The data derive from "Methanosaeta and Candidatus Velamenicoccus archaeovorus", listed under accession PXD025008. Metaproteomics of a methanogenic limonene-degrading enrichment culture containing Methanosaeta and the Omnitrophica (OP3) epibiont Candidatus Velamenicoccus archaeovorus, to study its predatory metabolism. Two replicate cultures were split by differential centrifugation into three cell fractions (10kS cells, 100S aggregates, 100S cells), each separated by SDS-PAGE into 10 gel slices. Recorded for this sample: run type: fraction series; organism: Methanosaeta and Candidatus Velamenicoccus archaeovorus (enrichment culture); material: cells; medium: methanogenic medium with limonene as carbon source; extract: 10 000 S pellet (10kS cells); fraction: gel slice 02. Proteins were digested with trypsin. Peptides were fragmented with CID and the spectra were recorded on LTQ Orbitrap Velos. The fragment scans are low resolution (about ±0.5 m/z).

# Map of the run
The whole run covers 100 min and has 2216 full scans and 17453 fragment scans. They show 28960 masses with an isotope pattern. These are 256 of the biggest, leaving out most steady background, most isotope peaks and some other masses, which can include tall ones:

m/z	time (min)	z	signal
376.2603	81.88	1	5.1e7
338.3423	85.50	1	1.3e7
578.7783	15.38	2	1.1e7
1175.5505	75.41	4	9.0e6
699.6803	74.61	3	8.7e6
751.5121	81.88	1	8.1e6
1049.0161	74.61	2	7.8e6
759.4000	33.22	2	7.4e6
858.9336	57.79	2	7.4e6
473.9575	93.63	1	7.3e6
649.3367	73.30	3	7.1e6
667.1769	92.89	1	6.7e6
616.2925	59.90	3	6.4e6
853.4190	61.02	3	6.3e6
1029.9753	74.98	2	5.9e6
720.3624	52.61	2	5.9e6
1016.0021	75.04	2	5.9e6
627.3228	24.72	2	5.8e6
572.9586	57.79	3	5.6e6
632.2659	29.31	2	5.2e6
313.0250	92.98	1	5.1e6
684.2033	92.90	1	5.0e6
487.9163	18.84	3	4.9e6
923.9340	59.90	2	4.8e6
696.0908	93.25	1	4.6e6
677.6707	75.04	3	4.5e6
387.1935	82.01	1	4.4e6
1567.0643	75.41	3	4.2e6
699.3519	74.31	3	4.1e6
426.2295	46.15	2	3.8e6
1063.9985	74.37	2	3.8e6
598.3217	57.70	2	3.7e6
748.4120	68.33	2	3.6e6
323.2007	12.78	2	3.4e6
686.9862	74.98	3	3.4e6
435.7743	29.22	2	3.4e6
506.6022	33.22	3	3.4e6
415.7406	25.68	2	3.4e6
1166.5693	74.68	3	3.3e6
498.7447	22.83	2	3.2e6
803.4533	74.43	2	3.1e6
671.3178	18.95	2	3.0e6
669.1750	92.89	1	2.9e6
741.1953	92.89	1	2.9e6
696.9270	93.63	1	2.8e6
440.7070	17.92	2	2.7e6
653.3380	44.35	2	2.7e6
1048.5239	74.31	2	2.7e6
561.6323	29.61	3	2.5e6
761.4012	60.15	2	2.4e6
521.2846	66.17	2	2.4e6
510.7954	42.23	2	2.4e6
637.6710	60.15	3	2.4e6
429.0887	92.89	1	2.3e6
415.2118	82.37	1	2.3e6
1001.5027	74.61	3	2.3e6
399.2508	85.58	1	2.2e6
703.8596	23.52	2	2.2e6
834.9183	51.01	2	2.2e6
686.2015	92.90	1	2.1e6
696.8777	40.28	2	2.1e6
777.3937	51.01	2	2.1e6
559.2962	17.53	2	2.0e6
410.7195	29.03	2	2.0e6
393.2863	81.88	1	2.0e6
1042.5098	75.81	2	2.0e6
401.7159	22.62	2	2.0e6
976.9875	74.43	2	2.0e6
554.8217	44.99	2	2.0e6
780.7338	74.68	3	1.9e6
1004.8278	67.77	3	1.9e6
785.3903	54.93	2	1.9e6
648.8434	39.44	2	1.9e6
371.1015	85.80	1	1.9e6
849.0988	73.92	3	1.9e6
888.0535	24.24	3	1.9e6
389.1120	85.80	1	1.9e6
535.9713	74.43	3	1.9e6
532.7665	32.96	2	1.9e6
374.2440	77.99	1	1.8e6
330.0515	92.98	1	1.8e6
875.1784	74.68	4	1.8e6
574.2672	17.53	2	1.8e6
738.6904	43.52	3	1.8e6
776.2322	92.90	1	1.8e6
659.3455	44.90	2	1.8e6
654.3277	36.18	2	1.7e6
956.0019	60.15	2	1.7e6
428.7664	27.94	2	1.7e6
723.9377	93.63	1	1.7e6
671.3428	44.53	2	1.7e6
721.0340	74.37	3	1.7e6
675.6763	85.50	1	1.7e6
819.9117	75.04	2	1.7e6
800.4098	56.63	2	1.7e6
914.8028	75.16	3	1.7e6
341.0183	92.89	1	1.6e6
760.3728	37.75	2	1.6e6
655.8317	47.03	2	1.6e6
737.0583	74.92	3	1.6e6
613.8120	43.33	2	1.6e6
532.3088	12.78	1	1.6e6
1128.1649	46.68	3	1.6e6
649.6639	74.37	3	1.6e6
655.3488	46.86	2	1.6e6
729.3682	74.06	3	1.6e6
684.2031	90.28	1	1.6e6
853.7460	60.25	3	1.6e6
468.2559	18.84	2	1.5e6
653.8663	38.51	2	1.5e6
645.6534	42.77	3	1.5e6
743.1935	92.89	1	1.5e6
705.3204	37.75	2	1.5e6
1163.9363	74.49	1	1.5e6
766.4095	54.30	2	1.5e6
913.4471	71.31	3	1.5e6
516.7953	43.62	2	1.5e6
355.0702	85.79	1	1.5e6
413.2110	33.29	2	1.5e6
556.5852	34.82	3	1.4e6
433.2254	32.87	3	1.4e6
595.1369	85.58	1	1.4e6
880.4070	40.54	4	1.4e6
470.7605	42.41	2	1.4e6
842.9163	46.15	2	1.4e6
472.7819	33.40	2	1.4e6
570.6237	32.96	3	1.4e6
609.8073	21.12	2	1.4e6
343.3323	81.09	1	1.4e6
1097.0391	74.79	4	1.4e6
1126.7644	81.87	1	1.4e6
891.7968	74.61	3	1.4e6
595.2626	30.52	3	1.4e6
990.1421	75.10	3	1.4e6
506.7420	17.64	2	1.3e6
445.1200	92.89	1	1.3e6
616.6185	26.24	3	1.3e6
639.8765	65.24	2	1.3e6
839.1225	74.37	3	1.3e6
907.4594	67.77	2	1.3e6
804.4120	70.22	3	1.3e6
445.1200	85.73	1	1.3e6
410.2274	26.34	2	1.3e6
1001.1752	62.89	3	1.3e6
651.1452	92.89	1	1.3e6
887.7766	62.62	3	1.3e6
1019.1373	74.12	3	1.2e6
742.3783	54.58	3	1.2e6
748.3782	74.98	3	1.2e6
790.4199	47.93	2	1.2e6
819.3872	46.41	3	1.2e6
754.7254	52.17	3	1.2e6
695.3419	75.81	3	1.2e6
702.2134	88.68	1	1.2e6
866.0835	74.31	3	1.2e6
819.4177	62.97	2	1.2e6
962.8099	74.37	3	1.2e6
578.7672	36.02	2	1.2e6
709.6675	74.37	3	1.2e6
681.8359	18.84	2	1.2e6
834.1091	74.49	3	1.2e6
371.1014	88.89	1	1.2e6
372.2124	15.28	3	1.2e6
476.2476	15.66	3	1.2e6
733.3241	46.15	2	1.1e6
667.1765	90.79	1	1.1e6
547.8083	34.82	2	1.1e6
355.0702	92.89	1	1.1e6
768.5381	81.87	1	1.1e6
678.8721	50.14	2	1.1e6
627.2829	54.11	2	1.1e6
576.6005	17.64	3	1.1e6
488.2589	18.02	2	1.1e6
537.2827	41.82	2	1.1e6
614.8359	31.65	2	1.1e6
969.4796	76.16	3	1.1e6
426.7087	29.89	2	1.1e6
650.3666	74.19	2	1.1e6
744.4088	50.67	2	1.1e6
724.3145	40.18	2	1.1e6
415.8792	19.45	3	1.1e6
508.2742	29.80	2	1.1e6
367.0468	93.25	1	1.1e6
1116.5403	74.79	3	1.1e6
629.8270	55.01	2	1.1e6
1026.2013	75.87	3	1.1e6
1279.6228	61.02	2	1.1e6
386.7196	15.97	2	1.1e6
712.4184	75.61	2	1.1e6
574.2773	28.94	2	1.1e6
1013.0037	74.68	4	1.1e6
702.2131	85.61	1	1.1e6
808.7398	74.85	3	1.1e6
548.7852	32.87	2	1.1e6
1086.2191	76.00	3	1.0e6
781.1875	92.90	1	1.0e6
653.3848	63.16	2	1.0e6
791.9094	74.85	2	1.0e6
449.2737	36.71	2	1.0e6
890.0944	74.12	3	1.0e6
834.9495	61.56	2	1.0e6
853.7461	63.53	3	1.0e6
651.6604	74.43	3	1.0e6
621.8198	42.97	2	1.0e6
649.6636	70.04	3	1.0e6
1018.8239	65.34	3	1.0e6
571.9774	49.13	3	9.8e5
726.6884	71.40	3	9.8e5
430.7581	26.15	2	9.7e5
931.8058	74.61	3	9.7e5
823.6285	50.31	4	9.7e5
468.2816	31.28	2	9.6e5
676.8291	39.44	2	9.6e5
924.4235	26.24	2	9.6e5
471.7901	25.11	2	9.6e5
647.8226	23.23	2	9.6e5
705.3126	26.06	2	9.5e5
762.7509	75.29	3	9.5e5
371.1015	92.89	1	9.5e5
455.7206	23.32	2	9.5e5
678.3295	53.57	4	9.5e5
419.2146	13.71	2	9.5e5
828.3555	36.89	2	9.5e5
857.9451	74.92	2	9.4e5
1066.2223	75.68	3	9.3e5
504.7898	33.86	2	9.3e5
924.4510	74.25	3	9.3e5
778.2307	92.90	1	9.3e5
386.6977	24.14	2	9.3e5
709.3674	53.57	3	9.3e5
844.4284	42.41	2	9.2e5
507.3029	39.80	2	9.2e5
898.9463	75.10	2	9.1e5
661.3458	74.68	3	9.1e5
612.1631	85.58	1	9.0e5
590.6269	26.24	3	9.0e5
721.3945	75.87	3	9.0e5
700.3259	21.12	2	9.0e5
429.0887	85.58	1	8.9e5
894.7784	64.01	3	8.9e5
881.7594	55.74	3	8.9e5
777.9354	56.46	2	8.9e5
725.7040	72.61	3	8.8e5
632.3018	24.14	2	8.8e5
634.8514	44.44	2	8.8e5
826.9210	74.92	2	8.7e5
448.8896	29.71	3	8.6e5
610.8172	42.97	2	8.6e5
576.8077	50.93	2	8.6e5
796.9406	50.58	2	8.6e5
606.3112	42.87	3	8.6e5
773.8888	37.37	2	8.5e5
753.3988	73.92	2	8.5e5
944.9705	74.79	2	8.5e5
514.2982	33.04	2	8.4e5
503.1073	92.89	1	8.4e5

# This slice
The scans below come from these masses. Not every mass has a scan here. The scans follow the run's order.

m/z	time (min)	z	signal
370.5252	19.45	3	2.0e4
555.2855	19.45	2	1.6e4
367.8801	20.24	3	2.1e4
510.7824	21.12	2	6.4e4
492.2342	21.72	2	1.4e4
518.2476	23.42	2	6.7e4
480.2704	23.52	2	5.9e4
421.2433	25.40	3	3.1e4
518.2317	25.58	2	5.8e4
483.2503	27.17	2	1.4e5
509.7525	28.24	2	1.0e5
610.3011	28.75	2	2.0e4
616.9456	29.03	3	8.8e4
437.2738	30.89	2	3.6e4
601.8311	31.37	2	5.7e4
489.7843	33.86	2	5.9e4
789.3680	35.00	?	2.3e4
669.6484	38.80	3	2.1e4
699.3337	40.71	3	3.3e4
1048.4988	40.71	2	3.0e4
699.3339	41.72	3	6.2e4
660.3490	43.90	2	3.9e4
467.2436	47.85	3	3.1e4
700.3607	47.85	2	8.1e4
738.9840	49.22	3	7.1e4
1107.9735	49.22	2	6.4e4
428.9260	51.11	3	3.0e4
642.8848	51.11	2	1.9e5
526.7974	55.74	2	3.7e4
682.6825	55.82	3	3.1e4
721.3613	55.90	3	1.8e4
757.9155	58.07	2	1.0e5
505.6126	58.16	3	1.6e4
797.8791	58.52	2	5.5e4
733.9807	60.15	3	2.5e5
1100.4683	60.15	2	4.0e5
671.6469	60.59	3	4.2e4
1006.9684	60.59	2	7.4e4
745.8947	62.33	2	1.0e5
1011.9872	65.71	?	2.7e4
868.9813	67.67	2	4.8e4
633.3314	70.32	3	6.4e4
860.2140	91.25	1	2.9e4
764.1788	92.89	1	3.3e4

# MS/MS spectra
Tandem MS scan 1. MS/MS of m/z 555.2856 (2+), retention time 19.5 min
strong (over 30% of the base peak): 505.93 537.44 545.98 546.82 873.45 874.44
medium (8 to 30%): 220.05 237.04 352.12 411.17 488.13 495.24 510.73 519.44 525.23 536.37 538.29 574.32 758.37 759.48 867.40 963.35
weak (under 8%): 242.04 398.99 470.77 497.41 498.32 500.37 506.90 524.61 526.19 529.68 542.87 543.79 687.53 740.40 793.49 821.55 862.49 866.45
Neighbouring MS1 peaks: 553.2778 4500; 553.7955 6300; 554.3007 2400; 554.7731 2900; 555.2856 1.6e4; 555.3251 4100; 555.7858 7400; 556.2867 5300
Leading candidate: VHDAIYYTK, 99%
Annotation: 237.04 [b(2)+], 352.12 [b(3)+], 411.17 [y(3)+], 505.93 [y(8)++], 536.37 [b(5)+], 545.98 [precursor-H2O++], 574.32 [y(4)+], 687.53 [y(5)+], 740.40 [y(6)-H2O+], 758.37 [y(6)+], 759.48 [y(6)+ isotope], 862.49 [b(7)+], 873.45 [y(7)+], 874.44 [y(7)+ isotope], 963.35 [b(8)+]

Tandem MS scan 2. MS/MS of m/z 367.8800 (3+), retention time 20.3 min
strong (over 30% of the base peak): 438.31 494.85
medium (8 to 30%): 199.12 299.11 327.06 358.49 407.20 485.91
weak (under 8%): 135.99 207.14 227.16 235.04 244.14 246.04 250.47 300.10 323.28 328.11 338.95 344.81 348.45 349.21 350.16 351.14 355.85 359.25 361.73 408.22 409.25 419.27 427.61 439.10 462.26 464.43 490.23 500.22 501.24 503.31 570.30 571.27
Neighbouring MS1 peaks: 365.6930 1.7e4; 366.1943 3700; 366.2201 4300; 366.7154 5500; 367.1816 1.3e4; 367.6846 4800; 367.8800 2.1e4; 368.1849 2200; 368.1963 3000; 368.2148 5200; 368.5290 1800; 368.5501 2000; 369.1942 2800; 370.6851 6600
Leading candidate: ILSQLKEDR, 50%; alternatively anything else, 50%
Annotation: 199.12 [a(2)+], 227.16 [b(2)+], 407.20 [b(7)++], 438.31 [y(7)++], 485.91 [y(8)-H2O++], 494.85 [y(8)++]

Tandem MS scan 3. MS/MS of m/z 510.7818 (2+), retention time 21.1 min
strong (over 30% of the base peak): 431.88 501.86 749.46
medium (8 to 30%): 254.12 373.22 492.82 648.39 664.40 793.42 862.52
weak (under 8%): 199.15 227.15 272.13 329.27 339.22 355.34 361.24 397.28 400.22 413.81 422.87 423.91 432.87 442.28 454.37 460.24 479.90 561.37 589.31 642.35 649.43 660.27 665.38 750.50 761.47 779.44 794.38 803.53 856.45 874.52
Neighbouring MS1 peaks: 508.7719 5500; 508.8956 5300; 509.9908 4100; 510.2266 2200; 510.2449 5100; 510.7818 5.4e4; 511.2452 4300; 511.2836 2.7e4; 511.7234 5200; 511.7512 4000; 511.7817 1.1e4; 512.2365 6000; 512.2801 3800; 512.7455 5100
Leading candidate: GTITSEATIK, 99%
Annotation: 254.12 [b(3)-H2O+], 272.13 [b(3)+], 355.34 [b(4)-H2O+], 361.24 [y(3)+], 373.22 [b(4)+], 431.88 [y(8)++], 442.28 [b(5)-H2O+], 460.24 [b(5)+], 501.86 [precursor-H2O++], 561.37 [y(5)+], 589.31 [b(6)+], 642.35 [b(7)-H2O+], 648.39 [y(6)+], 649.43 [y(6)+ isotope], 660.27 [b(7)+], 749.46 [y(7)+], 750.50 [y(7)+ isotope], 761.47 [b(8)+], 856.45 [b(9)-H2O+], 862.52 [y(8)+], 874.52 [b(9)+]

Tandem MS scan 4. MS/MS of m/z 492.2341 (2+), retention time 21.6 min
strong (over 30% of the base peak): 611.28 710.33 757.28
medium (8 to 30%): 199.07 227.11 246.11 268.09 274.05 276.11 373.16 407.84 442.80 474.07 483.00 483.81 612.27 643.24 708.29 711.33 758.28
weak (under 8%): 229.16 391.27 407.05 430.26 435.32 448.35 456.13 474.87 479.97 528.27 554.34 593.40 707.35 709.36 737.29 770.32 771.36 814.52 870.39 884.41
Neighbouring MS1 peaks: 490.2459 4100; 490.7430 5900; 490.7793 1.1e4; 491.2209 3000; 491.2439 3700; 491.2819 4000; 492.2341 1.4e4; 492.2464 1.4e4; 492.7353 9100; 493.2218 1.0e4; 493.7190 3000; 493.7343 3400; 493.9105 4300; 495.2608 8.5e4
Leading candidate: VC[Propionamide]VGYDTR, 99%
Annotation: 246.11 [a(2)+], 274.05 [b(2)+], 276.11 [y(2)+], 373.16 [b(3)+], 391.27 [y(3)+], 430.26 [b(4)+], 442.80 [y(7)++], 554.34 [y(4)+], 611.28 [y(5)+], 612.27 [y(5)+ isotope], 708.29 [b(6)+], 709.36 [b(6)+ isotope], 710.33 [y(6)+], 711.33 [y(6)+ isotope], 884.41 [y(7)+]

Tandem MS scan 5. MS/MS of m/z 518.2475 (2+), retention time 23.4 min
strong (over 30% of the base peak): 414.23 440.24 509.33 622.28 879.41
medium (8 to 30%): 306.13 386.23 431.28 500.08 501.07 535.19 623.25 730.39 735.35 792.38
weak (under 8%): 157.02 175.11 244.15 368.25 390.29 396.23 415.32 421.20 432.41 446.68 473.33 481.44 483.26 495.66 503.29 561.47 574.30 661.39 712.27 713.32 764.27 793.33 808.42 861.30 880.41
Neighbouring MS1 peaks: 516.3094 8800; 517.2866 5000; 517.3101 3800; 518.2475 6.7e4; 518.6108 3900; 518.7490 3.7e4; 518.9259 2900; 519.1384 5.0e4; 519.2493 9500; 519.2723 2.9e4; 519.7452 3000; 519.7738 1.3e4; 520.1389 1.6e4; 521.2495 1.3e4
Leading candidate: GVSGLSNDMR, 99%
Annotation: 175.11 [y(1)+], 244.15 [b(3)+], 306.13 [y(2)+], 368.25 [y(6)++], 386.23 [a(5)+], 396.23 [b(5)-H2O+], 414.23 [b(5)+], 415.32 [b(5)+ isotope], 421.20 [y(3)+], 431.28 [y(8)-H2O++], 440.24 [y(8)++], 473.33 [a(6)+], 483.26 [b(6)-H2O+], 509.33 [precursor-H2O++], 535.19 [y(4)+], 622.28 [y(5)+], 623.25 [y(5)+ isotope], 712.27 [b(8)-H2O+], 730.39 [b(8)+], 735.35 [y(6)+], 792.38 [y(7)+], 793.33 [y(7)+ isotope], 879.41 [y(8)+], 880.41 [y(8)+ isotope]

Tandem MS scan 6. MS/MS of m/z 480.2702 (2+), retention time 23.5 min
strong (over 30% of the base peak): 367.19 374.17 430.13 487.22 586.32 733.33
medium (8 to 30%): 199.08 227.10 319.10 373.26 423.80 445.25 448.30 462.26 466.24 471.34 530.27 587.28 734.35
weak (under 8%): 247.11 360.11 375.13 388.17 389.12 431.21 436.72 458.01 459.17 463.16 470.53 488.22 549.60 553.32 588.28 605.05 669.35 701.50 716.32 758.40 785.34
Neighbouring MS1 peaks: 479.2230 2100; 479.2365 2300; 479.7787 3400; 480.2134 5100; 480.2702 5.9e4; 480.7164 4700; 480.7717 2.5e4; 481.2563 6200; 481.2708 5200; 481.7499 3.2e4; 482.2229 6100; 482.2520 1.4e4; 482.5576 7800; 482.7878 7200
Leading candidate: IIM[Oxidation]VGGPTR, 99%
Annotation: 199.08 [a(2)+], 227.10 [b(2)+], 367.19 [y(7)++], 373.26 [y(3)+], 374.17 [b(3)+], 375.13 [b(3)+ isotope], 423.80 [y(8)++], 430.13 [y(4)+], 431.21 [y(4)+ isotope], 445.25 [a(4)+], 471.34 [precursor-H2O++], 487.22 [y(5)+], 488.22 [y(5)+ isotope], 530.27 [b(5)+], 586.32 [y(6)+], 716.32 [y(7)-NH3+], 733.33 [y(7)+], 734.35 [y(7)+ isotope], 785.34 [b(8)+]

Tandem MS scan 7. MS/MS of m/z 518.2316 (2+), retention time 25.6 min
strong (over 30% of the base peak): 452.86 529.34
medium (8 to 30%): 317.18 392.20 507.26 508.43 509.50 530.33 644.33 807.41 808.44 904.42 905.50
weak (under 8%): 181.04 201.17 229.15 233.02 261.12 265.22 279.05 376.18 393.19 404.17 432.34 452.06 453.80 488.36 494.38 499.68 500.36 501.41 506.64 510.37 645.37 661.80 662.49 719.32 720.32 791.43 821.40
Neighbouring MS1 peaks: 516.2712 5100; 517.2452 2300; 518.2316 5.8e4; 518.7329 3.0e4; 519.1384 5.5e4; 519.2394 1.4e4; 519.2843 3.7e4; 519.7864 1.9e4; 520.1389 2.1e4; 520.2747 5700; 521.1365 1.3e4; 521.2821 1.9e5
Leading candidate: MPYDPDAAR, 99%
Annotation: 201.17 [a(2)+], 265.22 [y(5)++], 317.18 [y(3)+], 392.20 [b(3)+], 393.19 [b(3)+ isotope], 404.17 [y(7)++], 432.34 [y(4)+], 452.86 [y(8)++], 507.26 [b(4)+], 508.43 [b(4)+ isotope], 509.50 [precursor-H2O++], 529.34 [y(5)+], 530.33 [y(5)+ isotope], 644.33 [y(6)+], 645.37 [y(6)+ isotope], 719.32 [b(6)+], 720.32 [b(6)+ isotope], 807.41 [y(7)+], 808.44 [y(7)+ isotope], 904.42 [y(8)+], 905.50 [y(8)+ isotope]

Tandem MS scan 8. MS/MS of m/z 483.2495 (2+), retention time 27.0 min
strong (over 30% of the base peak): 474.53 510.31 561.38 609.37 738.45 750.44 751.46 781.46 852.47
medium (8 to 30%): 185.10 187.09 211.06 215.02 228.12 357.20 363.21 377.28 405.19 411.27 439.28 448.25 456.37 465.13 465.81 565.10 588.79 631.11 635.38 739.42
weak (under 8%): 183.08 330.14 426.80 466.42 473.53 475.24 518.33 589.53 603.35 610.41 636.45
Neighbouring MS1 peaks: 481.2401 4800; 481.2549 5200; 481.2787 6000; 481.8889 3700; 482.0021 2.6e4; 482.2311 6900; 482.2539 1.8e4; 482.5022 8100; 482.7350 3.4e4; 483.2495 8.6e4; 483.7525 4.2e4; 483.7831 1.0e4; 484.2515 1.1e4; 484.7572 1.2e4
Leading candidate: LNEVFSEK, 99%
Annotation: 211.06 [b(2)-NH3+], 228.12 [b(2)+], 357.20 [b(3)+], 363.21 [y(3)+], 426.80 [y(7)++], 439.28 [b(4)-NH3+], 456.37 [b(4)+], 474.53 [precursor-H2O++], 510.31 [y(4)+], 603.35 [b(5)+], 609.37 [y(5)+], 610.41 [y(5)+ isotope], 738.45 [y(6)+], 739.42 [y(6)+ isotope], 852.47 [y(7)+]

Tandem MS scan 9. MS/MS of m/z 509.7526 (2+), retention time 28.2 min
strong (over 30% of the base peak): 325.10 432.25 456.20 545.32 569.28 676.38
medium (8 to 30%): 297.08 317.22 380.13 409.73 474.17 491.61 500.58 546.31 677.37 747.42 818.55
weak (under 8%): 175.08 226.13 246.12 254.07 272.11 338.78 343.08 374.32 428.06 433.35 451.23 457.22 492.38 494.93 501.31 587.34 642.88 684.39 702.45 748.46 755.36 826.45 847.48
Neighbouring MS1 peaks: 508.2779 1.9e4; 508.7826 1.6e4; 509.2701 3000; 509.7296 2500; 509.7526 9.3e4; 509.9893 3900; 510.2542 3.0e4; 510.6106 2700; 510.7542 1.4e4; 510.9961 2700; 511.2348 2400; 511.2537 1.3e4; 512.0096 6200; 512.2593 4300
Leading candidate: EAAAMLDAAR, 99%
Annotation: 175.08 [y(1)+], 246.12 [y(2)+], 254.07 [b(3)-H2O+], 272.11 [b(3)+], 317.22 [y(3)+], 325.10 [b(4)-H2O+], 338.78 [y(6)++], 343.08 [b(4)+], 374.32 [y(7)++], 409.73 [y(8)++], 432.25 [y(4)+], 433.35 [y(4)+ isotope], 456.20 [b(5)-H2O+], 474.17 [b(5)+], 500.58 [precursor-H2O++], 545.32 [y(5)+], 546.31 [y(5)+ isotope], 569.28 [b(6)-H2O+], 587.34 [b(6)+], 676.38 [y(6)+], 677.37 [y(6)+ isotope], 684.39 [b(7)-H2O+], 702.45 [b(7)+], 747.42 [y(7)+], 748.46 [y(7)+ isotope], 755.36 [b(8)-H2O+], 818.55 [y(8)+], 826.45 [b(9)-H2O+]

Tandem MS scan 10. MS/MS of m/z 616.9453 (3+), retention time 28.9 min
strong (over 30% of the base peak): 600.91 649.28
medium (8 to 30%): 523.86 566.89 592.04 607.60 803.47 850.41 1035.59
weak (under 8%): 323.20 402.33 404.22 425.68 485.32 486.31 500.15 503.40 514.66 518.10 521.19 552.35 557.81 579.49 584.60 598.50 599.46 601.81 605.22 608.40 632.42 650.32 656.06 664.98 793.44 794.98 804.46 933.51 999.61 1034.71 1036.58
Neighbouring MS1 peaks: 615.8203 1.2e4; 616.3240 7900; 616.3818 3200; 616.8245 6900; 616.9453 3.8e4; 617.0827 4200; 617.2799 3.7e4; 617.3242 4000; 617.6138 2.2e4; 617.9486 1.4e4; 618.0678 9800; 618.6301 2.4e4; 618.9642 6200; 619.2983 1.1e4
Leading candidate: no confident match

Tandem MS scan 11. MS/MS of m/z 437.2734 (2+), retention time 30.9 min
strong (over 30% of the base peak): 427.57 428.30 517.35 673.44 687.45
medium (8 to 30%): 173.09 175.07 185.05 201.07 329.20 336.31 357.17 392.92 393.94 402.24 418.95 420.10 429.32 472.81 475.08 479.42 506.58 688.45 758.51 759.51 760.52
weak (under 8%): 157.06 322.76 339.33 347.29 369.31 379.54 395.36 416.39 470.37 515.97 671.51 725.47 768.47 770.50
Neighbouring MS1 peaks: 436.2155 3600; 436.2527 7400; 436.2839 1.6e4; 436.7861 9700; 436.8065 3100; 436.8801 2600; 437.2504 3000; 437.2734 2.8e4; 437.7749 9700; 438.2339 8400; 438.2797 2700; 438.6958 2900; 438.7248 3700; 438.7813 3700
Leading candidate: LSGVGIISK, 99%
Annotation: 173.09 [a(2)+], 201.07 [b(2)+], 329.20 [y(3)-H2O+ or a(4)+], 339.33 [b(4)-H2O+], 347.29 [y(3)+], 357.17 [b(4)+], 428.30 [precursor-H2O++], 517.35 [y(5)+], 673.44 [y(7)+], 760.52 [y(8)+]

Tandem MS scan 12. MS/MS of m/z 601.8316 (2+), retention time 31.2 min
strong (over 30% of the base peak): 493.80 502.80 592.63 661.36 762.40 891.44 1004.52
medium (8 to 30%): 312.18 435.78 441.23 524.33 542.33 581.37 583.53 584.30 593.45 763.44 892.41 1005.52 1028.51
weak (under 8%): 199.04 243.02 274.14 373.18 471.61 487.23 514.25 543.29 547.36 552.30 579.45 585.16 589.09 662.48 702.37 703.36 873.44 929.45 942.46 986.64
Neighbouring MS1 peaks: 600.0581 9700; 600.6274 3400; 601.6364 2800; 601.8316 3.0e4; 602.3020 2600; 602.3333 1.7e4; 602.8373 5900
Leading candidate: VVLETGGC[Propionamide]VVR, 99%
Annotation: 199.04 [b(2)+], 274.14 [y(2)+], 312.18 [b(3)+], 373.18 [y(3)+], 441.23 [b(4)+], 493.80 [y(9)-H2O++], 502.80 [y(9)++], 514.25 [a(5)+], 524.33 [b(5)-H2O+], 542.33 [b(5)+], 543.29 [b(5)+ isotope], 547.36 [y(4)+], 552.30 [y(10)++], 581.37 [b(6)-H2O+], 592.63 [precursor-H2O++], 661.36 [y(6)+], 662.48 [y(6)+ isotope], 762.40 [y(7)+], 763.44 [y(7)+ isotope], 873.44 [y(8)-H2O+], 891.44 [y(8)+], 892.41 [y(8)+ isotope], 929.45 [b(9)+], 986.64 [y(9)-H2O+], 1004.52 [y(9)+], 1005.52 [y(9)+ isotope], 1028.51 [b(10)+]

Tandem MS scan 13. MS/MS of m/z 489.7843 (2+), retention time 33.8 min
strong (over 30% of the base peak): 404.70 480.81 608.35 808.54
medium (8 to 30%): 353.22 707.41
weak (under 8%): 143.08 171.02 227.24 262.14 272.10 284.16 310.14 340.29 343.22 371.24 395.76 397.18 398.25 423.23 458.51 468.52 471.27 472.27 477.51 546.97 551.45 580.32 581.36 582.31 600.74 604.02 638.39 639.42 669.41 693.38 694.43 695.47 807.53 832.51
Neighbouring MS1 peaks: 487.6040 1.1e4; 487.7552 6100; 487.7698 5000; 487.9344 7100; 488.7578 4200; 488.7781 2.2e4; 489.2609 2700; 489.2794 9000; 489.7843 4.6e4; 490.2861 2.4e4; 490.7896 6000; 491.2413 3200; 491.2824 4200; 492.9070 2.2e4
Leading candidate: GITVGQIYK, 99%
Annotation: 143.08 [a(2)+], 171.02 [b(2)+], 272.10 [b(3)+], 310.14 [y(2)+], 343.22 [a(4)+], 353.22 [b(4)-H2O+], 371.24 [b(4)+], 404.70 [y(7)++], 423.23 [y(3)+], 480.81 [precursor-H2O++], 551.45 [y(4)+], 608.35 [y(5)+], 669.41 [b(7)+], 707.41 [y(6)+], 808.54 [y(7)+], 832.51 [b(8)+]

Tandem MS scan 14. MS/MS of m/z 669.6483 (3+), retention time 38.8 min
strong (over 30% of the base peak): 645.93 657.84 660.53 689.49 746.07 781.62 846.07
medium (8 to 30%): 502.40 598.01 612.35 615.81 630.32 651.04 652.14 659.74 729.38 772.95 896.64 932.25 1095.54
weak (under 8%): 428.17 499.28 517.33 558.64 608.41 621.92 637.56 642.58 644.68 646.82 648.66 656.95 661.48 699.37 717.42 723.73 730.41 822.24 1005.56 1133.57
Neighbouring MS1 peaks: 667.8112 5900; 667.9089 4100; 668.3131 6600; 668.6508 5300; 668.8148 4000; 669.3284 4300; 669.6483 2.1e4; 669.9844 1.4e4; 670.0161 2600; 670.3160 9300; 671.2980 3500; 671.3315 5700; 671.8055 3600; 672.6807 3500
Leading candidate: GSATEALSC[Propionamide]LC[Propionamide]AKPDC[Propionamide]PK, 99%
Annotation: 428.17 [b(5)-H2O+], 499.28 [b(6)-H2O+], 502.40 [y(8)++], 517.33 [b(6)+], 598.01 [y(15)+++], 612.35 [b(7)-H2O+ or y(5)-H2O+], 630.32 [y(5)+ or b(7)+], 645.93 [y(10)++], 651.04 [y(17)+++], 689.49 [y(11)++ or b(13)++], 699.37 [b(8)-H2O+], 717.42 [b(8)+], 746.07 [y(12)++], 781.62 [y(13)++], 846.07 [y(14)++], 896.64 [y(15)++], 932.25 [y(16)++]

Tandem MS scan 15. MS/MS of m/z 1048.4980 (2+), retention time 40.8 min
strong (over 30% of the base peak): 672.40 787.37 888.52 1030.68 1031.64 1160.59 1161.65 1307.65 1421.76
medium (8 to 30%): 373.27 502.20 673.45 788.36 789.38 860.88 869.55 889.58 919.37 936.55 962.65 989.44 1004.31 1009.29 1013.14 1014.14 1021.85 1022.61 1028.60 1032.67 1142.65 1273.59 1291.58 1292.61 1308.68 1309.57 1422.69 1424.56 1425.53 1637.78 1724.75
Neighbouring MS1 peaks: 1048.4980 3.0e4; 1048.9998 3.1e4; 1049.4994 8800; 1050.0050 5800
Leading candidate: ATGETSQNFNGTTN[Deamidated]GLEVVR, 98%
Annotation: 373.27 [y(3)+], 502.20 [y(4)+], 672.40 [y(6)+], 673.45 [y(6)+ isotope], 787.37 [y(7)+], 788.36 [y(7)+ isotope], 789.38 [b(8)+], 869.55 [y(16)++], 888.52 [y(8)+], 889.58 [y(8)+ isotope], 919.37 [b(9)-NH3+], 936.55 [b(9)+], 962.65 [y(18)++], 989.44 [y(9)+], 1013.14 [y(19)++], 1028.60 [y(10)-H2O+], 1142.65 [y(11)-H2O+], 1160.59 [y(11)+], 1161.65 [y(11)+ isotope], 1291.58 [b(13)-H2O+], 1292.61 [b(13)-NH3+], 1307.65 [y(12)+], 1308.68 [y(12)+ isotope], 1309.57 [b(13)+], 1421.76 [y(13)+], 1422.69 [y(13)+ isotope], 1424.56 [b(14)+], 1425.53 [b(14)+ isotope]

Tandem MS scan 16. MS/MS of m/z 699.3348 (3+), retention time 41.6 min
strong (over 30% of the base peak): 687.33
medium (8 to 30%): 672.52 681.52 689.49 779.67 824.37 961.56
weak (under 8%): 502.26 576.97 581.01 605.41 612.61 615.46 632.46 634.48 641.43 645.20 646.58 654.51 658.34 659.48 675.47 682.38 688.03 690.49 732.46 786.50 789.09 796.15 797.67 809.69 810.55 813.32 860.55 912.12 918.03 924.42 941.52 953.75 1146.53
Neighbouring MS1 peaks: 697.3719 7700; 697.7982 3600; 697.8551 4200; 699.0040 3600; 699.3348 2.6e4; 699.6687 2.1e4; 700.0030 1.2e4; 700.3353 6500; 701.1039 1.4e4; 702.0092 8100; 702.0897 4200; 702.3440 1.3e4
Leading candidate: ATGETSQNFN[Deamidated]GTTNGLEVVR, 75%; alternatively ATGETSQNFNGTTN[Deamidated]GLEVVR, 5%; alternatively anything else, 20%
Same sequence; the site is what is uncertain.
Annotation (top candidate): 502.26 [y(4)+], 581.01 [y(11)++], 605.41 [b(12)++], 615.46 [y(5)+], 658.34 [b(7)-NH3+], 672.52 [y(6)+], 675.47 [b(7)+], 786.50 [y(7)+], 961.56 [b(19)++]

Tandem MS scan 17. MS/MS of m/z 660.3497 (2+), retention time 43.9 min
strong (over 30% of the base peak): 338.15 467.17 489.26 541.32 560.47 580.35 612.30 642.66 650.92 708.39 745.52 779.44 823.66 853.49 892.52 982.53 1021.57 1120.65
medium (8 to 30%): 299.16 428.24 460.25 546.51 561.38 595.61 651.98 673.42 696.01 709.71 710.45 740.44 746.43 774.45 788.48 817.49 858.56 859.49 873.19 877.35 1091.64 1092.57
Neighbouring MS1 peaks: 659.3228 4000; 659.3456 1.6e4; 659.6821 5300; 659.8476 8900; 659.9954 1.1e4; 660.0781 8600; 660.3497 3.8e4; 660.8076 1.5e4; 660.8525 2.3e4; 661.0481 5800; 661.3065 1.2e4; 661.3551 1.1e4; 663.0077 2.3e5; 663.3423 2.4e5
Leading candidate: AQVELAQLEYR, 99%
Annotation: 299.16 [b(3)+], 338.15 [y(2)+], 428.24 [b(4)+], 467.17 [y(3)+], 541.32 [b(5)+], 580.35 [y(4)+], 612.30 [b(6)+], 708.39 [y(5)+], 740.44 [b(7)+], 779.44 [y(6)+], 853.49 [b(8)+], 892.52 [y(7)+], 982.53 [b(9)+], 1021.57 [y(8)+], 1120.65 [y(9)+]

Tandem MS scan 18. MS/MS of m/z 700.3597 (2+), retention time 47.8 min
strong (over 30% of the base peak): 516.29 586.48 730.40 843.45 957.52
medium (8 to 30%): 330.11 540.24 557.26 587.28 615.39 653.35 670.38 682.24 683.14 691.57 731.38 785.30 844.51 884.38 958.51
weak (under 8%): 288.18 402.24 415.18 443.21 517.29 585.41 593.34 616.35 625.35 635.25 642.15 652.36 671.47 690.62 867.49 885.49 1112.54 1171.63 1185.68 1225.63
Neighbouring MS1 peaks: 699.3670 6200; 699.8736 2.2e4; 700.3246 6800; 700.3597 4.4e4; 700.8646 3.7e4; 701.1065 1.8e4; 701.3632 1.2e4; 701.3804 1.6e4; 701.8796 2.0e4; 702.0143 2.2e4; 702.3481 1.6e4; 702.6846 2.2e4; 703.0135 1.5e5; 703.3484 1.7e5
Leading candidate: VDDLNLDVNNIR, 99%
Annotation: 288.18 [y(2)+], 330.11 [b(3)+], 402.24 [y(3)+], 415.18 [a(4)+], 443.21 [b(4)+], 516.29 [y(4)+], 517.29 [y(4)+ isotope], 540.24 [b(5)-NH3+], 557.26 [b(5)+], 593.34 [y(10)++], 615.39 [y(5)+], 616.35 [y(5)+ isotope], 652.36 [b(6)-H2O+], 653.35 [b(6)-NH3+], 670.38 [b(6)+], 671.47 [b(6)+ isotope], 691.57 [precursor-H2O++], 730.40 [y(6)+], 731.38 [y(6)+ isotope], 785.30 [b(7)+], 843.45 [y(7)+], 844.51 [y(7)+ isotope], 867.49 [b(8)-NH3+], 884.38 [b(8)+], 885.49 [b(8)+ isotope], 957.52 [y(8)+], 958.51 [y(8)+ isotope], 1112.54 [b(10)+], 1185.68 [y(10)+], 1225.63 [b(11)+]

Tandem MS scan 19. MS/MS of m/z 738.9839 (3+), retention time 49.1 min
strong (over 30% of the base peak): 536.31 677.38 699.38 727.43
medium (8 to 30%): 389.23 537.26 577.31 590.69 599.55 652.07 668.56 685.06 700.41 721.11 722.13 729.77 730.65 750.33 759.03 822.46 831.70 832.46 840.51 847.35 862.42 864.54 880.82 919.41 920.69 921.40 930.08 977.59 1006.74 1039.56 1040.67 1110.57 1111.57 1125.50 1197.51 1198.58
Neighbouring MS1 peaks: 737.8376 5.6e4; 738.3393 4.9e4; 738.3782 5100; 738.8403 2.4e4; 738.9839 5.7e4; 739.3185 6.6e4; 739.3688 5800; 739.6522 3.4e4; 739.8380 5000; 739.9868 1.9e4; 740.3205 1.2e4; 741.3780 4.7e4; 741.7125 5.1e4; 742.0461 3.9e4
Leading candidate: SGVLNM[Oxidation]NDYDGNGYYFNAGK, 90%
Annotation: 389.23 [y(4)+], 536.31 [y(5)+], 537.26 [y(5)+ isotope], 677.38 [b(13)++], 685.06 [y(12)++], 699.38 [y(6)+], 700.41 [y(6)+ isotope], 759.03 [b(14)++], 840.51 [b(15)++], 847.35 [b(8)+], 862.42 [y(7)+], 919.41 [y(8)+], 930.08 [y(16)++], 977.59 [y(17)-H2O++], 1006.74 [b(18)++], 1125.50 [b(10)+]

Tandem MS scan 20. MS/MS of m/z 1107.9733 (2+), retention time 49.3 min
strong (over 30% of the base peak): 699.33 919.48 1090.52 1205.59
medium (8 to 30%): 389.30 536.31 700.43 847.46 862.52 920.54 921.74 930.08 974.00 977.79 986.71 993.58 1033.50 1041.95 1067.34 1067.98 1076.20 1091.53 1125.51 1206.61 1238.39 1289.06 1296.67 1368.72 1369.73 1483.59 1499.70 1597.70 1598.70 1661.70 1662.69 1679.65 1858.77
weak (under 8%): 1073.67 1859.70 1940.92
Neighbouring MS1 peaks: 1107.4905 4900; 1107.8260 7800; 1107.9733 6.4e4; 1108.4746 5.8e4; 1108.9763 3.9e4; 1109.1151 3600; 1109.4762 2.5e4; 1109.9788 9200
Same neutral mass as scan 19, in a different charge state and at about the same time. Recurring here: scan 19's b(8)+, b(10)+, y(4)+, y(5)+, y(6)+, y(7)+, y(8)+ and y(16)++.
Leading candidate: SGVLNM[Oxidation]NDYDGNGYYFNAGK, 99%
Annotation: 389.30 [y(4)+], 536.31 [y(5)+], 699.33 [y(6)+], 700.43 [y(6)+ isotope], 847.46 [b(8)+], 862.52 [y(7)+], 919.48 [y(8)+], 920.54 [y(8)+ isotope], 930.08 [y(16)++], 986.71 [y(17)++], 993.58 [b(9)-NH3+], 1033.50 [y(9)+], 1073.67 [y(10)-NH3+], 1090.52 [y(10)+], 1091.53 [y(10)+ isotope], 1125.51 [b(10)+], 1205.59 [y(11)+], 1206.61 [y(11)+ isotope], 1296.67 [b(12)+], 1368.72 [y(12)+], 1369.73 [y(12)+ isotope], 1483.59 [y(13)+], 1499.70 [b(14)-NH3+], 1597.70 [y(14)+], 1598.70 [y(14)+ isotope], 1661.70 [b(15)-H2O+], 1662.69 [b(15)-NH3+], 1679.65 [b(15)+], 1858.77 [y(16)+], 1859.70 [y(16)+ isotope], 1940.92 [b(17)+]

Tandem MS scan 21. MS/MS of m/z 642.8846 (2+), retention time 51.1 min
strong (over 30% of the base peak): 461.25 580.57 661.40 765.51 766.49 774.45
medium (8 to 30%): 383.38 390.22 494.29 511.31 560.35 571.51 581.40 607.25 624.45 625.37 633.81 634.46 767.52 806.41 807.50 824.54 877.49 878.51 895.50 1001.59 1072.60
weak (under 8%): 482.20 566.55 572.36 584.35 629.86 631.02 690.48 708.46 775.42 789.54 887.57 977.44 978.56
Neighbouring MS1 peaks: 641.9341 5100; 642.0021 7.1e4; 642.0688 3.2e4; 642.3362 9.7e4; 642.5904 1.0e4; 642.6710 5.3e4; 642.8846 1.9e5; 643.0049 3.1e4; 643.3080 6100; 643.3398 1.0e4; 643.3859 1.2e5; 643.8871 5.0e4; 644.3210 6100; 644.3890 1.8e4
Leading candidate: LVANLLTVAGASR, 99%
Annotation: 390.22 [y(4)+], 461.25 [y(5)+], 494.29 [b(5)-NH3+], 511.31 [b(5)+], 560.35 [y(6)+], 624.45 [b(6)+], 625.37 [b(6)+ isotope], 633.81 [precursor-H2O++], 661.40 [y(7)+], 708.46 [b(7)-NH3+], 774.45 [y(8)+], 775.42 [y(8)+ isotope], 824.54 [b(8)+], 877.49 [b(9)-H2O+], 887.57 [y(9)+], 895.50 [b(9)+], 1001.59 [y(10)+], 1072.60 [y(11)+]

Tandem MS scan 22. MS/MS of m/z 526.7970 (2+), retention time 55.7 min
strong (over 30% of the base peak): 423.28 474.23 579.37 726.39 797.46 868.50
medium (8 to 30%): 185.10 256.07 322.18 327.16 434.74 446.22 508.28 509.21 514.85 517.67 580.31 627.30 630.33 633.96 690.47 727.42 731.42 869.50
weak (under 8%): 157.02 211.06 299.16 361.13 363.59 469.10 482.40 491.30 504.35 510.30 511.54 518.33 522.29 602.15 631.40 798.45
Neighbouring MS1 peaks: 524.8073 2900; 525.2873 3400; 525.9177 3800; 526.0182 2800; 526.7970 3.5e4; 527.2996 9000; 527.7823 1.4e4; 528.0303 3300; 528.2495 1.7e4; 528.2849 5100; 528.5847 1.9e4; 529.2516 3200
Leading candidate: ALAAFGVTFR, 99%
Annotation: 185.10 [b(2)+], 256.07 [b(3)+], 299.16 [a(4)+], 322.18 [y(2)+], 327.16 [b(4)+], 423.28 [y(3)+], 434.74 [y(8)++], 474.23 [b(5)+], 482.40 [y(9)-H2O++], 491.30 [y(9)++], 504.35 [y(4)-H2O+], 517.67 [precursor-H2O++], 522.29 [y(4)+], 579.37 [y(5)+], 580.31 [y(5)+ isotope], 630.33 [b(7)+], 631.40 [b(7)+ isotope], 726.39 [y(6)+], 727.42 [y(6)+ isotope], 731.42 [b(8)+], 797.46 [y(7)+], 798.45 [y(7)+ isotope], 868.50 [y(8)+], 869.50 [y(8)+ isotope]

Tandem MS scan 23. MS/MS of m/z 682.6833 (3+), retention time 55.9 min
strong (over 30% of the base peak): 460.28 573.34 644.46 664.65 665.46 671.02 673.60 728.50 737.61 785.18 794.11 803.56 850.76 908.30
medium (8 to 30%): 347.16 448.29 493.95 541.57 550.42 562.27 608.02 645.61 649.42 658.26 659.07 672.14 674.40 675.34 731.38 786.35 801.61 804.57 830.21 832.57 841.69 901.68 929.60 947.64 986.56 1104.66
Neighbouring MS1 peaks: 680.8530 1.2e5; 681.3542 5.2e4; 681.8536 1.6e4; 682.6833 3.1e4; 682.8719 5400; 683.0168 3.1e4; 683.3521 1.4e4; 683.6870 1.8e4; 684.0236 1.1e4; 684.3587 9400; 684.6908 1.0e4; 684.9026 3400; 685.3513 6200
Leading candidate: QDEKADTVVLDTSAIIDGR, 99%
Annotation: 347.16 [y(3)+], 460.28 [y(4)+], 493.95 [b(9)++], 550.42 [b(10)++], 573.34 [y(5)+], 608.02 [b(11)++], 644.46 [y(6)+], 645.61 [y(6)+ isotope], 649.42 [b(12)-H2O++], 658.26 [b(12)++], 728.50 [b(14)-H2O++], 731.38 [y(7)+], 737.61 [b(14)++], 794.11 [b(15)++], 832.57 [y(8)+], 841.69 [b(16)-H2O++], 850.76 [b(16)++], 908.30 [b(17)++], 947.64 [y(9)+], 986.56 [b(9)+]

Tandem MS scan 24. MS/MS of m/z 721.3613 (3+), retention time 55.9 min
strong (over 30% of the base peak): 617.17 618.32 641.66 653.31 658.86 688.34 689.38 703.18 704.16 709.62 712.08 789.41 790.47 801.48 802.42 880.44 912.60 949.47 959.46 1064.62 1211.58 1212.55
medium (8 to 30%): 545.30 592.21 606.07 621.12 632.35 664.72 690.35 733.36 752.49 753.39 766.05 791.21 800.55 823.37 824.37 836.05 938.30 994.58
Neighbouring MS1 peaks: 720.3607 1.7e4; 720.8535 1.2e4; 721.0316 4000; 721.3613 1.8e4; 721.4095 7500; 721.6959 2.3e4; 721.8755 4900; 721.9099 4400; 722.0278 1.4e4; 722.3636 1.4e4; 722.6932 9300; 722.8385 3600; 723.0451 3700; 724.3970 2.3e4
Leading candidate: GLPAGPGAAC[Propionamide]GM[Oxidation]IVFTSADAIR, 90%
Annotation: 545.30 [y(5)+], 592.21 [b(13)++], 621.12 [b(8)+], 632.35 [y(6)+], 641.66 [b(14)++], 733.36 [y(7)+], 766.05 [b(16)++], 800.55 [b(17)-H2O++], 880.44 [y(8)+], 912.60 [y(18)++], 938.30 [b(20)++], 994.58 [b(21)++]

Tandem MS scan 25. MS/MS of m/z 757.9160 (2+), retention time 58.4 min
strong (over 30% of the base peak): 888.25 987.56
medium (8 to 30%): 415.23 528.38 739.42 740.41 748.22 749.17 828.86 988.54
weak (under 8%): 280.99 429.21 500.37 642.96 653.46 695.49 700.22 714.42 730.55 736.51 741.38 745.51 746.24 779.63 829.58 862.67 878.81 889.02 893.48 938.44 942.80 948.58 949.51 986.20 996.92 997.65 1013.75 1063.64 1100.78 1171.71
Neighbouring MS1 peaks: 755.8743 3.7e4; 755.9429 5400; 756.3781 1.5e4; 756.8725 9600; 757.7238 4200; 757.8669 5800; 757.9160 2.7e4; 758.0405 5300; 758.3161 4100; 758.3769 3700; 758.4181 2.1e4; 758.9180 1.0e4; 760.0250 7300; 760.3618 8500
Leading candidate: MVIAIPSGITEVER, 90%
Annotation: 415.23 [b(4)+], 500.37 [a(5)+], 528.38 [b(5)+], 642.96 [y(12)++], 987.56 [y(9)+], 988.54 [y(9)+ isotope], 1100.78 [y(10)+], 1171.71 [y(11)+]

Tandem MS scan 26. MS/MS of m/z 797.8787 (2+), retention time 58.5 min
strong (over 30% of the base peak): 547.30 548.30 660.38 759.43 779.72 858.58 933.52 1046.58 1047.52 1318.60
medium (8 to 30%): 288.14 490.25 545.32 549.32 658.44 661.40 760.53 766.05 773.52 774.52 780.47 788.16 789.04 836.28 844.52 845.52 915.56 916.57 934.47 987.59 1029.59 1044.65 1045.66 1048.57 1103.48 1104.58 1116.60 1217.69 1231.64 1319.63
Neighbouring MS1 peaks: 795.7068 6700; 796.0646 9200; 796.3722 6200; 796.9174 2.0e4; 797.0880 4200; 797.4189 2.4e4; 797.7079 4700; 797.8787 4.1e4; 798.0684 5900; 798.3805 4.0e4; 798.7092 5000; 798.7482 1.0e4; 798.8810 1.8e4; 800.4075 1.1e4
Leading candidate: M[Oxidation]ESDEEVTLADLVK, 99%
Annotation: 545.32 [y(5)+], 658.44 [y(6)+], 759.43 [y(7)+], 760.53 [y(7)+ isotope], 836.28 [b(7)+], 858.58 [y(8)+], 987.59 [y(9)+], 1103.48 [b(10)-H2O+], 1104.58 [b(10)-H2O+ isotope], 1116.60 [y(10)+], 1231.64 [y(11)+], 1318.60 [y(12)+], 1319.63 [y(12)+ isotope]

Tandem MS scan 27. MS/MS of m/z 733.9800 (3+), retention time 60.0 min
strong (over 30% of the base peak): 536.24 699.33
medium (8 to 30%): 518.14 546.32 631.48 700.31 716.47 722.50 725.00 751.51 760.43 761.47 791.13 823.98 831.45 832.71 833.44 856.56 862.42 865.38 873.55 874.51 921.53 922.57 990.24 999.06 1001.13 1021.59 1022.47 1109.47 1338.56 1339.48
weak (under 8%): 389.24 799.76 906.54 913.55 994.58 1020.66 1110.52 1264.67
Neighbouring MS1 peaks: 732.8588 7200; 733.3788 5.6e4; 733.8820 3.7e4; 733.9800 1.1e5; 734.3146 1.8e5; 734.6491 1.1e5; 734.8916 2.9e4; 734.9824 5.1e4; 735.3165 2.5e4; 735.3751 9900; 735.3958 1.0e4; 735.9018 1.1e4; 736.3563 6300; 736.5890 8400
Relative to scan 19, this peptide measures about 15.01 Da lighter. Shared peaks include scan 19's y(4)+, y(5)+, y(6)+ and y(7)+. Shifted by that mass, divided by the ion's charge: that scan's b(14)++ to 751.51, b(15)++ to 832.71, b(18)++ to 999.06, y(16)++ to 922.57.
Leading candidate: SGVLNMNDYDGN[Deamidated]GYYFNAGK, 90%
Annotation: 389.24 [y(4)+], 536.24 [y(5)+], 546.32 [y(10)++ or b(10)-H2O++], 699.33 [y(6)+], 700.31 [y(6)+ isotope], 716.47 [b(7)+], 751.51 [b(14)++], 799.76 [y(14)++], 823.98 [b(15)-H2O++], 831.45 [b(8)+], 832.71 [b(15)++], 856.56 [y(15)-H2O++], 862.42 [y(7)+], 865.38 [y(15)++], 906.54 [b(16)++], 913.55 [y(16)-H2O++], 922.57 [y(16)++], 994.58 [b(9)+], 999.06 [b(18)++], 1109.47 [b(10)+], 1110.52 [b(10)+ isotope], 1338.56 [b(13)+], 1339.48 [b(13)+ isotope]

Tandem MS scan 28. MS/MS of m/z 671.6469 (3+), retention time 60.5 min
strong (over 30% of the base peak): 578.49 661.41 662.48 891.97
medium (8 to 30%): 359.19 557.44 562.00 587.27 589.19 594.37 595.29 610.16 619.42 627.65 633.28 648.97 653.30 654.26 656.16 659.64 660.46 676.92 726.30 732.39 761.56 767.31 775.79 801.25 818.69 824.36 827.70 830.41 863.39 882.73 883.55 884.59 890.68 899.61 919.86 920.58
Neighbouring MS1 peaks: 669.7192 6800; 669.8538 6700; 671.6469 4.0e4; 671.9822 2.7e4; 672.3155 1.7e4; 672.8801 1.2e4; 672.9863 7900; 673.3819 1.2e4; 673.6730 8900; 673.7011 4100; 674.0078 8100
Leading candidate: VMPSFVYDEDNEDLAIR, 90%
Annotation: 359.19 [y(3)+], 587.27 [y(5)+], 595.29 [y(10)++], 661.41 [b(6)+], 676.92 [y(11)++], 726.30 [y(12)++], 824.36 [b(7)+], 830.41 [y(7)+], 863.39 [b(15)++], 891.97 [y(15)++], 919.86 [b(16)++]

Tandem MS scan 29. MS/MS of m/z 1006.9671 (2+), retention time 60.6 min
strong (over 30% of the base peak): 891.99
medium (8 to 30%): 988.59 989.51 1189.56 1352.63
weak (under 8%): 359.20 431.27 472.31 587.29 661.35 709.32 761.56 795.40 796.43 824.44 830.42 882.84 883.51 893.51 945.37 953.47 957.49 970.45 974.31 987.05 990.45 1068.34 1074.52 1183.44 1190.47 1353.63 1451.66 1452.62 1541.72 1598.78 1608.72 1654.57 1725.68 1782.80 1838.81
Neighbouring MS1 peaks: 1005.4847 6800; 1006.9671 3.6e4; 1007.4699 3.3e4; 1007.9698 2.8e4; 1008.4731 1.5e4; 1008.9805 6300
Same neutral mass as scan 28, at another charge and at about the same time. The peaks in common include scan 28's b(6)+, b(7)+, y(3)+, y(5)+, y(7)+ and y(15)++.
Leading candidate: VMPSFVYDEDNEDLAIR, 99%
Annotation: 359.20 [y(3)+], 472.31 [y(4)+], 587.29 [y(5)+], 661.35 [b(6)+], 824.44 [b(7)+], 830.42 [y(7)+], 882.84 [y(15)-H2O++], 891.99 [y(15)++], 945.37 [y(8)+], 957.49 [y(16)++], 1074.52 [y(9)+], 1183.44 [b(10)+], 1189.56 [y(10)+], 1190.47 [y(10)+ isotope], 1352.63 [y(11)+], 1353.63 [y(11)+ isotope], 1451.66 [y(12)+], 1452.62 [y(12)+ isotope], 1598.78 [y(13)+], 1654.57 [b(14)+], 1725.68 [b(15)+], 1782.80 [y(15)+], 1838.81 [b(16)+]

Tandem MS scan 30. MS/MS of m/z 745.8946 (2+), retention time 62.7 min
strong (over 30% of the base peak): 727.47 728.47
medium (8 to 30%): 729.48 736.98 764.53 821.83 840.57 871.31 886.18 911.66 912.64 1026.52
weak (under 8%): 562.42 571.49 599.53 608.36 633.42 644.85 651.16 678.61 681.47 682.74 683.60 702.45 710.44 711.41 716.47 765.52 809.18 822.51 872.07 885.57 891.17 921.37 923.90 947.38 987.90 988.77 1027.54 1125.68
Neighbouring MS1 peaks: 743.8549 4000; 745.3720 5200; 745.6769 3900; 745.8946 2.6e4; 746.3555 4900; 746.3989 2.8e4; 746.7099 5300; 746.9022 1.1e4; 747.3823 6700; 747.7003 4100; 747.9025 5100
Leading candidate: TTYVDALPGLIDGR, 90%
Annotation: 562.42 [b(5)-H2O+], 633.42 [b(6)-H2O+], 710.44 [y(7)-NH3+], 727.47 [y(7)+], 736.98 [precursor-H2O++], 764.53 [b(7)+], 765.52 [b(7)+ isotope], 822.51 [y(8)-H2O+], 840.57 [y(8)+], 911.66 [y(9)+], 1026.52 [y(10)+], 1027.54 [y(10)+ isotope], 1125.68 [y(11)+]

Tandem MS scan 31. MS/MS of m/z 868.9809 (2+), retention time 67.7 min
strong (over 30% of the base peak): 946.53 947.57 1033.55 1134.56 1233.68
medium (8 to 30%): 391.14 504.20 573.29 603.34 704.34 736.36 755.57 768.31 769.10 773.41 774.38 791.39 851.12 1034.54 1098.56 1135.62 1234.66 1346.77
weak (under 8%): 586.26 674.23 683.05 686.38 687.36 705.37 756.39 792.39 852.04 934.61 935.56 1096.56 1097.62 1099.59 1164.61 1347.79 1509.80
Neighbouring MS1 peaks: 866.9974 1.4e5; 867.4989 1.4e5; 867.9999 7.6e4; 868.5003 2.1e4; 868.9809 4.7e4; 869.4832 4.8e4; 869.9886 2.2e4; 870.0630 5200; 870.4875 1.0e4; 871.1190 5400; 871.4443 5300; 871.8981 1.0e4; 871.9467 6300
Leading candidate: NIYIVTSPLYGDIIR, 99%
Annotation: 391.14 [b(3)+], 504.20 [b(4)+], 573.29 [y(5)+], 586.26 [b(5)-NH3+], 603.34 [b(5)+], 686.38 [b(6)-H2O+], 704.34 [b(6)+], 705.37 [b(6)+ isotope], 736.36 [y(6)+], 755.57 [y(13)++], 773.41 [b(7)-H2O+], 791.39 [b(7)+], 792.39 [b(7)+ isotope], 946.53 [y(8)+], 947.57 [y(8)+ isotope], 1033.55 [y(9)+], 1034.54 [y(9)+ isotope], 1134.56 [y(10)+], 1135.62 [y(10)+ isotope], 1164.61 [b(10)+], 1233.68 [y(11)+], 1234.66 [y(11)+ isotope], 1346.77 [y(12)+], 1347.79 [y(12)+ isotope], 1509.80 [y(13)+]

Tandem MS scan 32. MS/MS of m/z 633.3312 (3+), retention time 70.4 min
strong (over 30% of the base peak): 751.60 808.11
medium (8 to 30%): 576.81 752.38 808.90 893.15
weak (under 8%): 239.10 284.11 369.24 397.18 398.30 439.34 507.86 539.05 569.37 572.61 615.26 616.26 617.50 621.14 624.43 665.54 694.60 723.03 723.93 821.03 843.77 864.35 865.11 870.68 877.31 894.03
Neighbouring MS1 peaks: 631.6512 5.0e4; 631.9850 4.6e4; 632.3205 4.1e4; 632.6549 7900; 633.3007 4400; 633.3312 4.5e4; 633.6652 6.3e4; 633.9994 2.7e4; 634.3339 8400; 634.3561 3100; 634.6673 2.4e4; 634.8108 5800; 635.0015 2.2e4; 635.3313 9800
Leading candidate: LGIIGDWEHPYLTLDR, 99%
Annotation: 284.11 [b(3)+], 369.24 [a(4)+], 397.18 [b(4)+], 507.86 [y(8)++], 539.05 [y(13)+++], 576.81 [y(14)+++], 665.54 [y(10)++], 723.03 [y(11)++], 751.60 [y(12)++], 808.11 [y(13)++], 864.35 [y(14)++], 893.15 [y(15)++]

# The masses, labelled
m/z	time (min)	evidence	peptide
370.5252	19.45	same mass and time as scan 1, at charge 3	VHDAIYYTK
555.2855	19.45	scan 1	VHDAIYYTK
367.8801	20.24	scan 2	ILSQLKEDR (only a guess)
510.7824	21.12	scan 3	GTITSEATIK
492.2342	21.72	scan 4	VC[Propionamide]VGYDTR
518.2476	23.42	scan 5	GVSGLSNDMR
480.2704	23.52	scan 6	IIM[Oxidation]VGGPTR
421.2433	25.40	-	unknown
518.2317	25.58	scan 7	MPYDPDAAR
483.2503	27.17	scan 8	LNEVFSEK
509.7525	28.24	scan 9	EAAAMLDAAR
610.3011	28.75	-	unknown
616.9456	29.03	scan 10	unknown
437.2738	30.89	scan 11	LSGVGIISK
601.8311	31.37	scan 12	VVLETGGC[Propionamide]VVR
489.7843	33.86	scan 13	GITVGQIYK
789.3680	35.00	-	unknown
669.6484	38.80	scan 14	GSATEALSC[Propionamide]LC[Propionamide]AKPDC[Propionamide]PK
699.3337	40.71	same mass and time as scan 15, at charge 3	ATGETSQNFNGTTN[Deamidated]GLEVVR
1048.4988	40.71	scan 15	ATGETSQNFNGTTN[Deamidated]GLEVVR
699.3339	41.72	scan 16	ATGETSQNFN[Deamidated]GTTNGLEVVR (uncertain)
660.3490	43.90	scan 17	AQVELAQLEYR
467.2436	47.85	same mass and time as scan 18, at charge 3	VDDLNLDVNNIR
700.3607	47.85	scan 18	VDDLNLDVNNIR
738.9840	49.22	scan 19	SGVLNM[Oxidation]NDYDGNGYYFNAGK
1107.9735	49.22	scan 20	SGVLNM[Oxidation]NDYDGNGYYFNAGK
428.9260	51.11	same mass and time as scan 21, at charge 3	LVANLLTVAGASR
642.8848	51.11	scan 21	LVANLLTVAGASR
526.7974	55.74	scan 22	ALAAFGVTFR
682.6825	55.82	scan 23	QDEKADTVVLDTSAIIDGR
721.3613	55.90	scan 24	GLPAGPGAAC[Propionamide]GM[Oxidation]IVFTSADAIR
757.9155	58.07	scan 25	MVIAIPSGITEVER
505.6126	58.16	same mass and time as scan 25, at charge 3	MVIAIPSGITEVER
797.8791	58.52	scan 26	M[Oxidation]ESDEEVTLADLVK
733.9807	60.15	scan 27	SGVLNMNDYDGN[Deamidated]GYYFNAGK
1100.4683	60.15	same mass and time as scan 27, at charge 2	SGVLNMNDYDGN[Deamidated]GYYFNAGK
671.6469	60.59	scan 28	VMPSFVYDEDNEDLAIR
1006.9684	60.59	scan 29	VMPSFVYDEDNEDLAIR
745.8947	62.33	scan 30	TTYVDALPGLIDGR
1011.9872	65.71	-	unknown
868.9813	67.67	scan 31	NIYIVTSPLYGDIIR
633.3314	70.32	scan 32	LGIIGDWEHPYLTLDR
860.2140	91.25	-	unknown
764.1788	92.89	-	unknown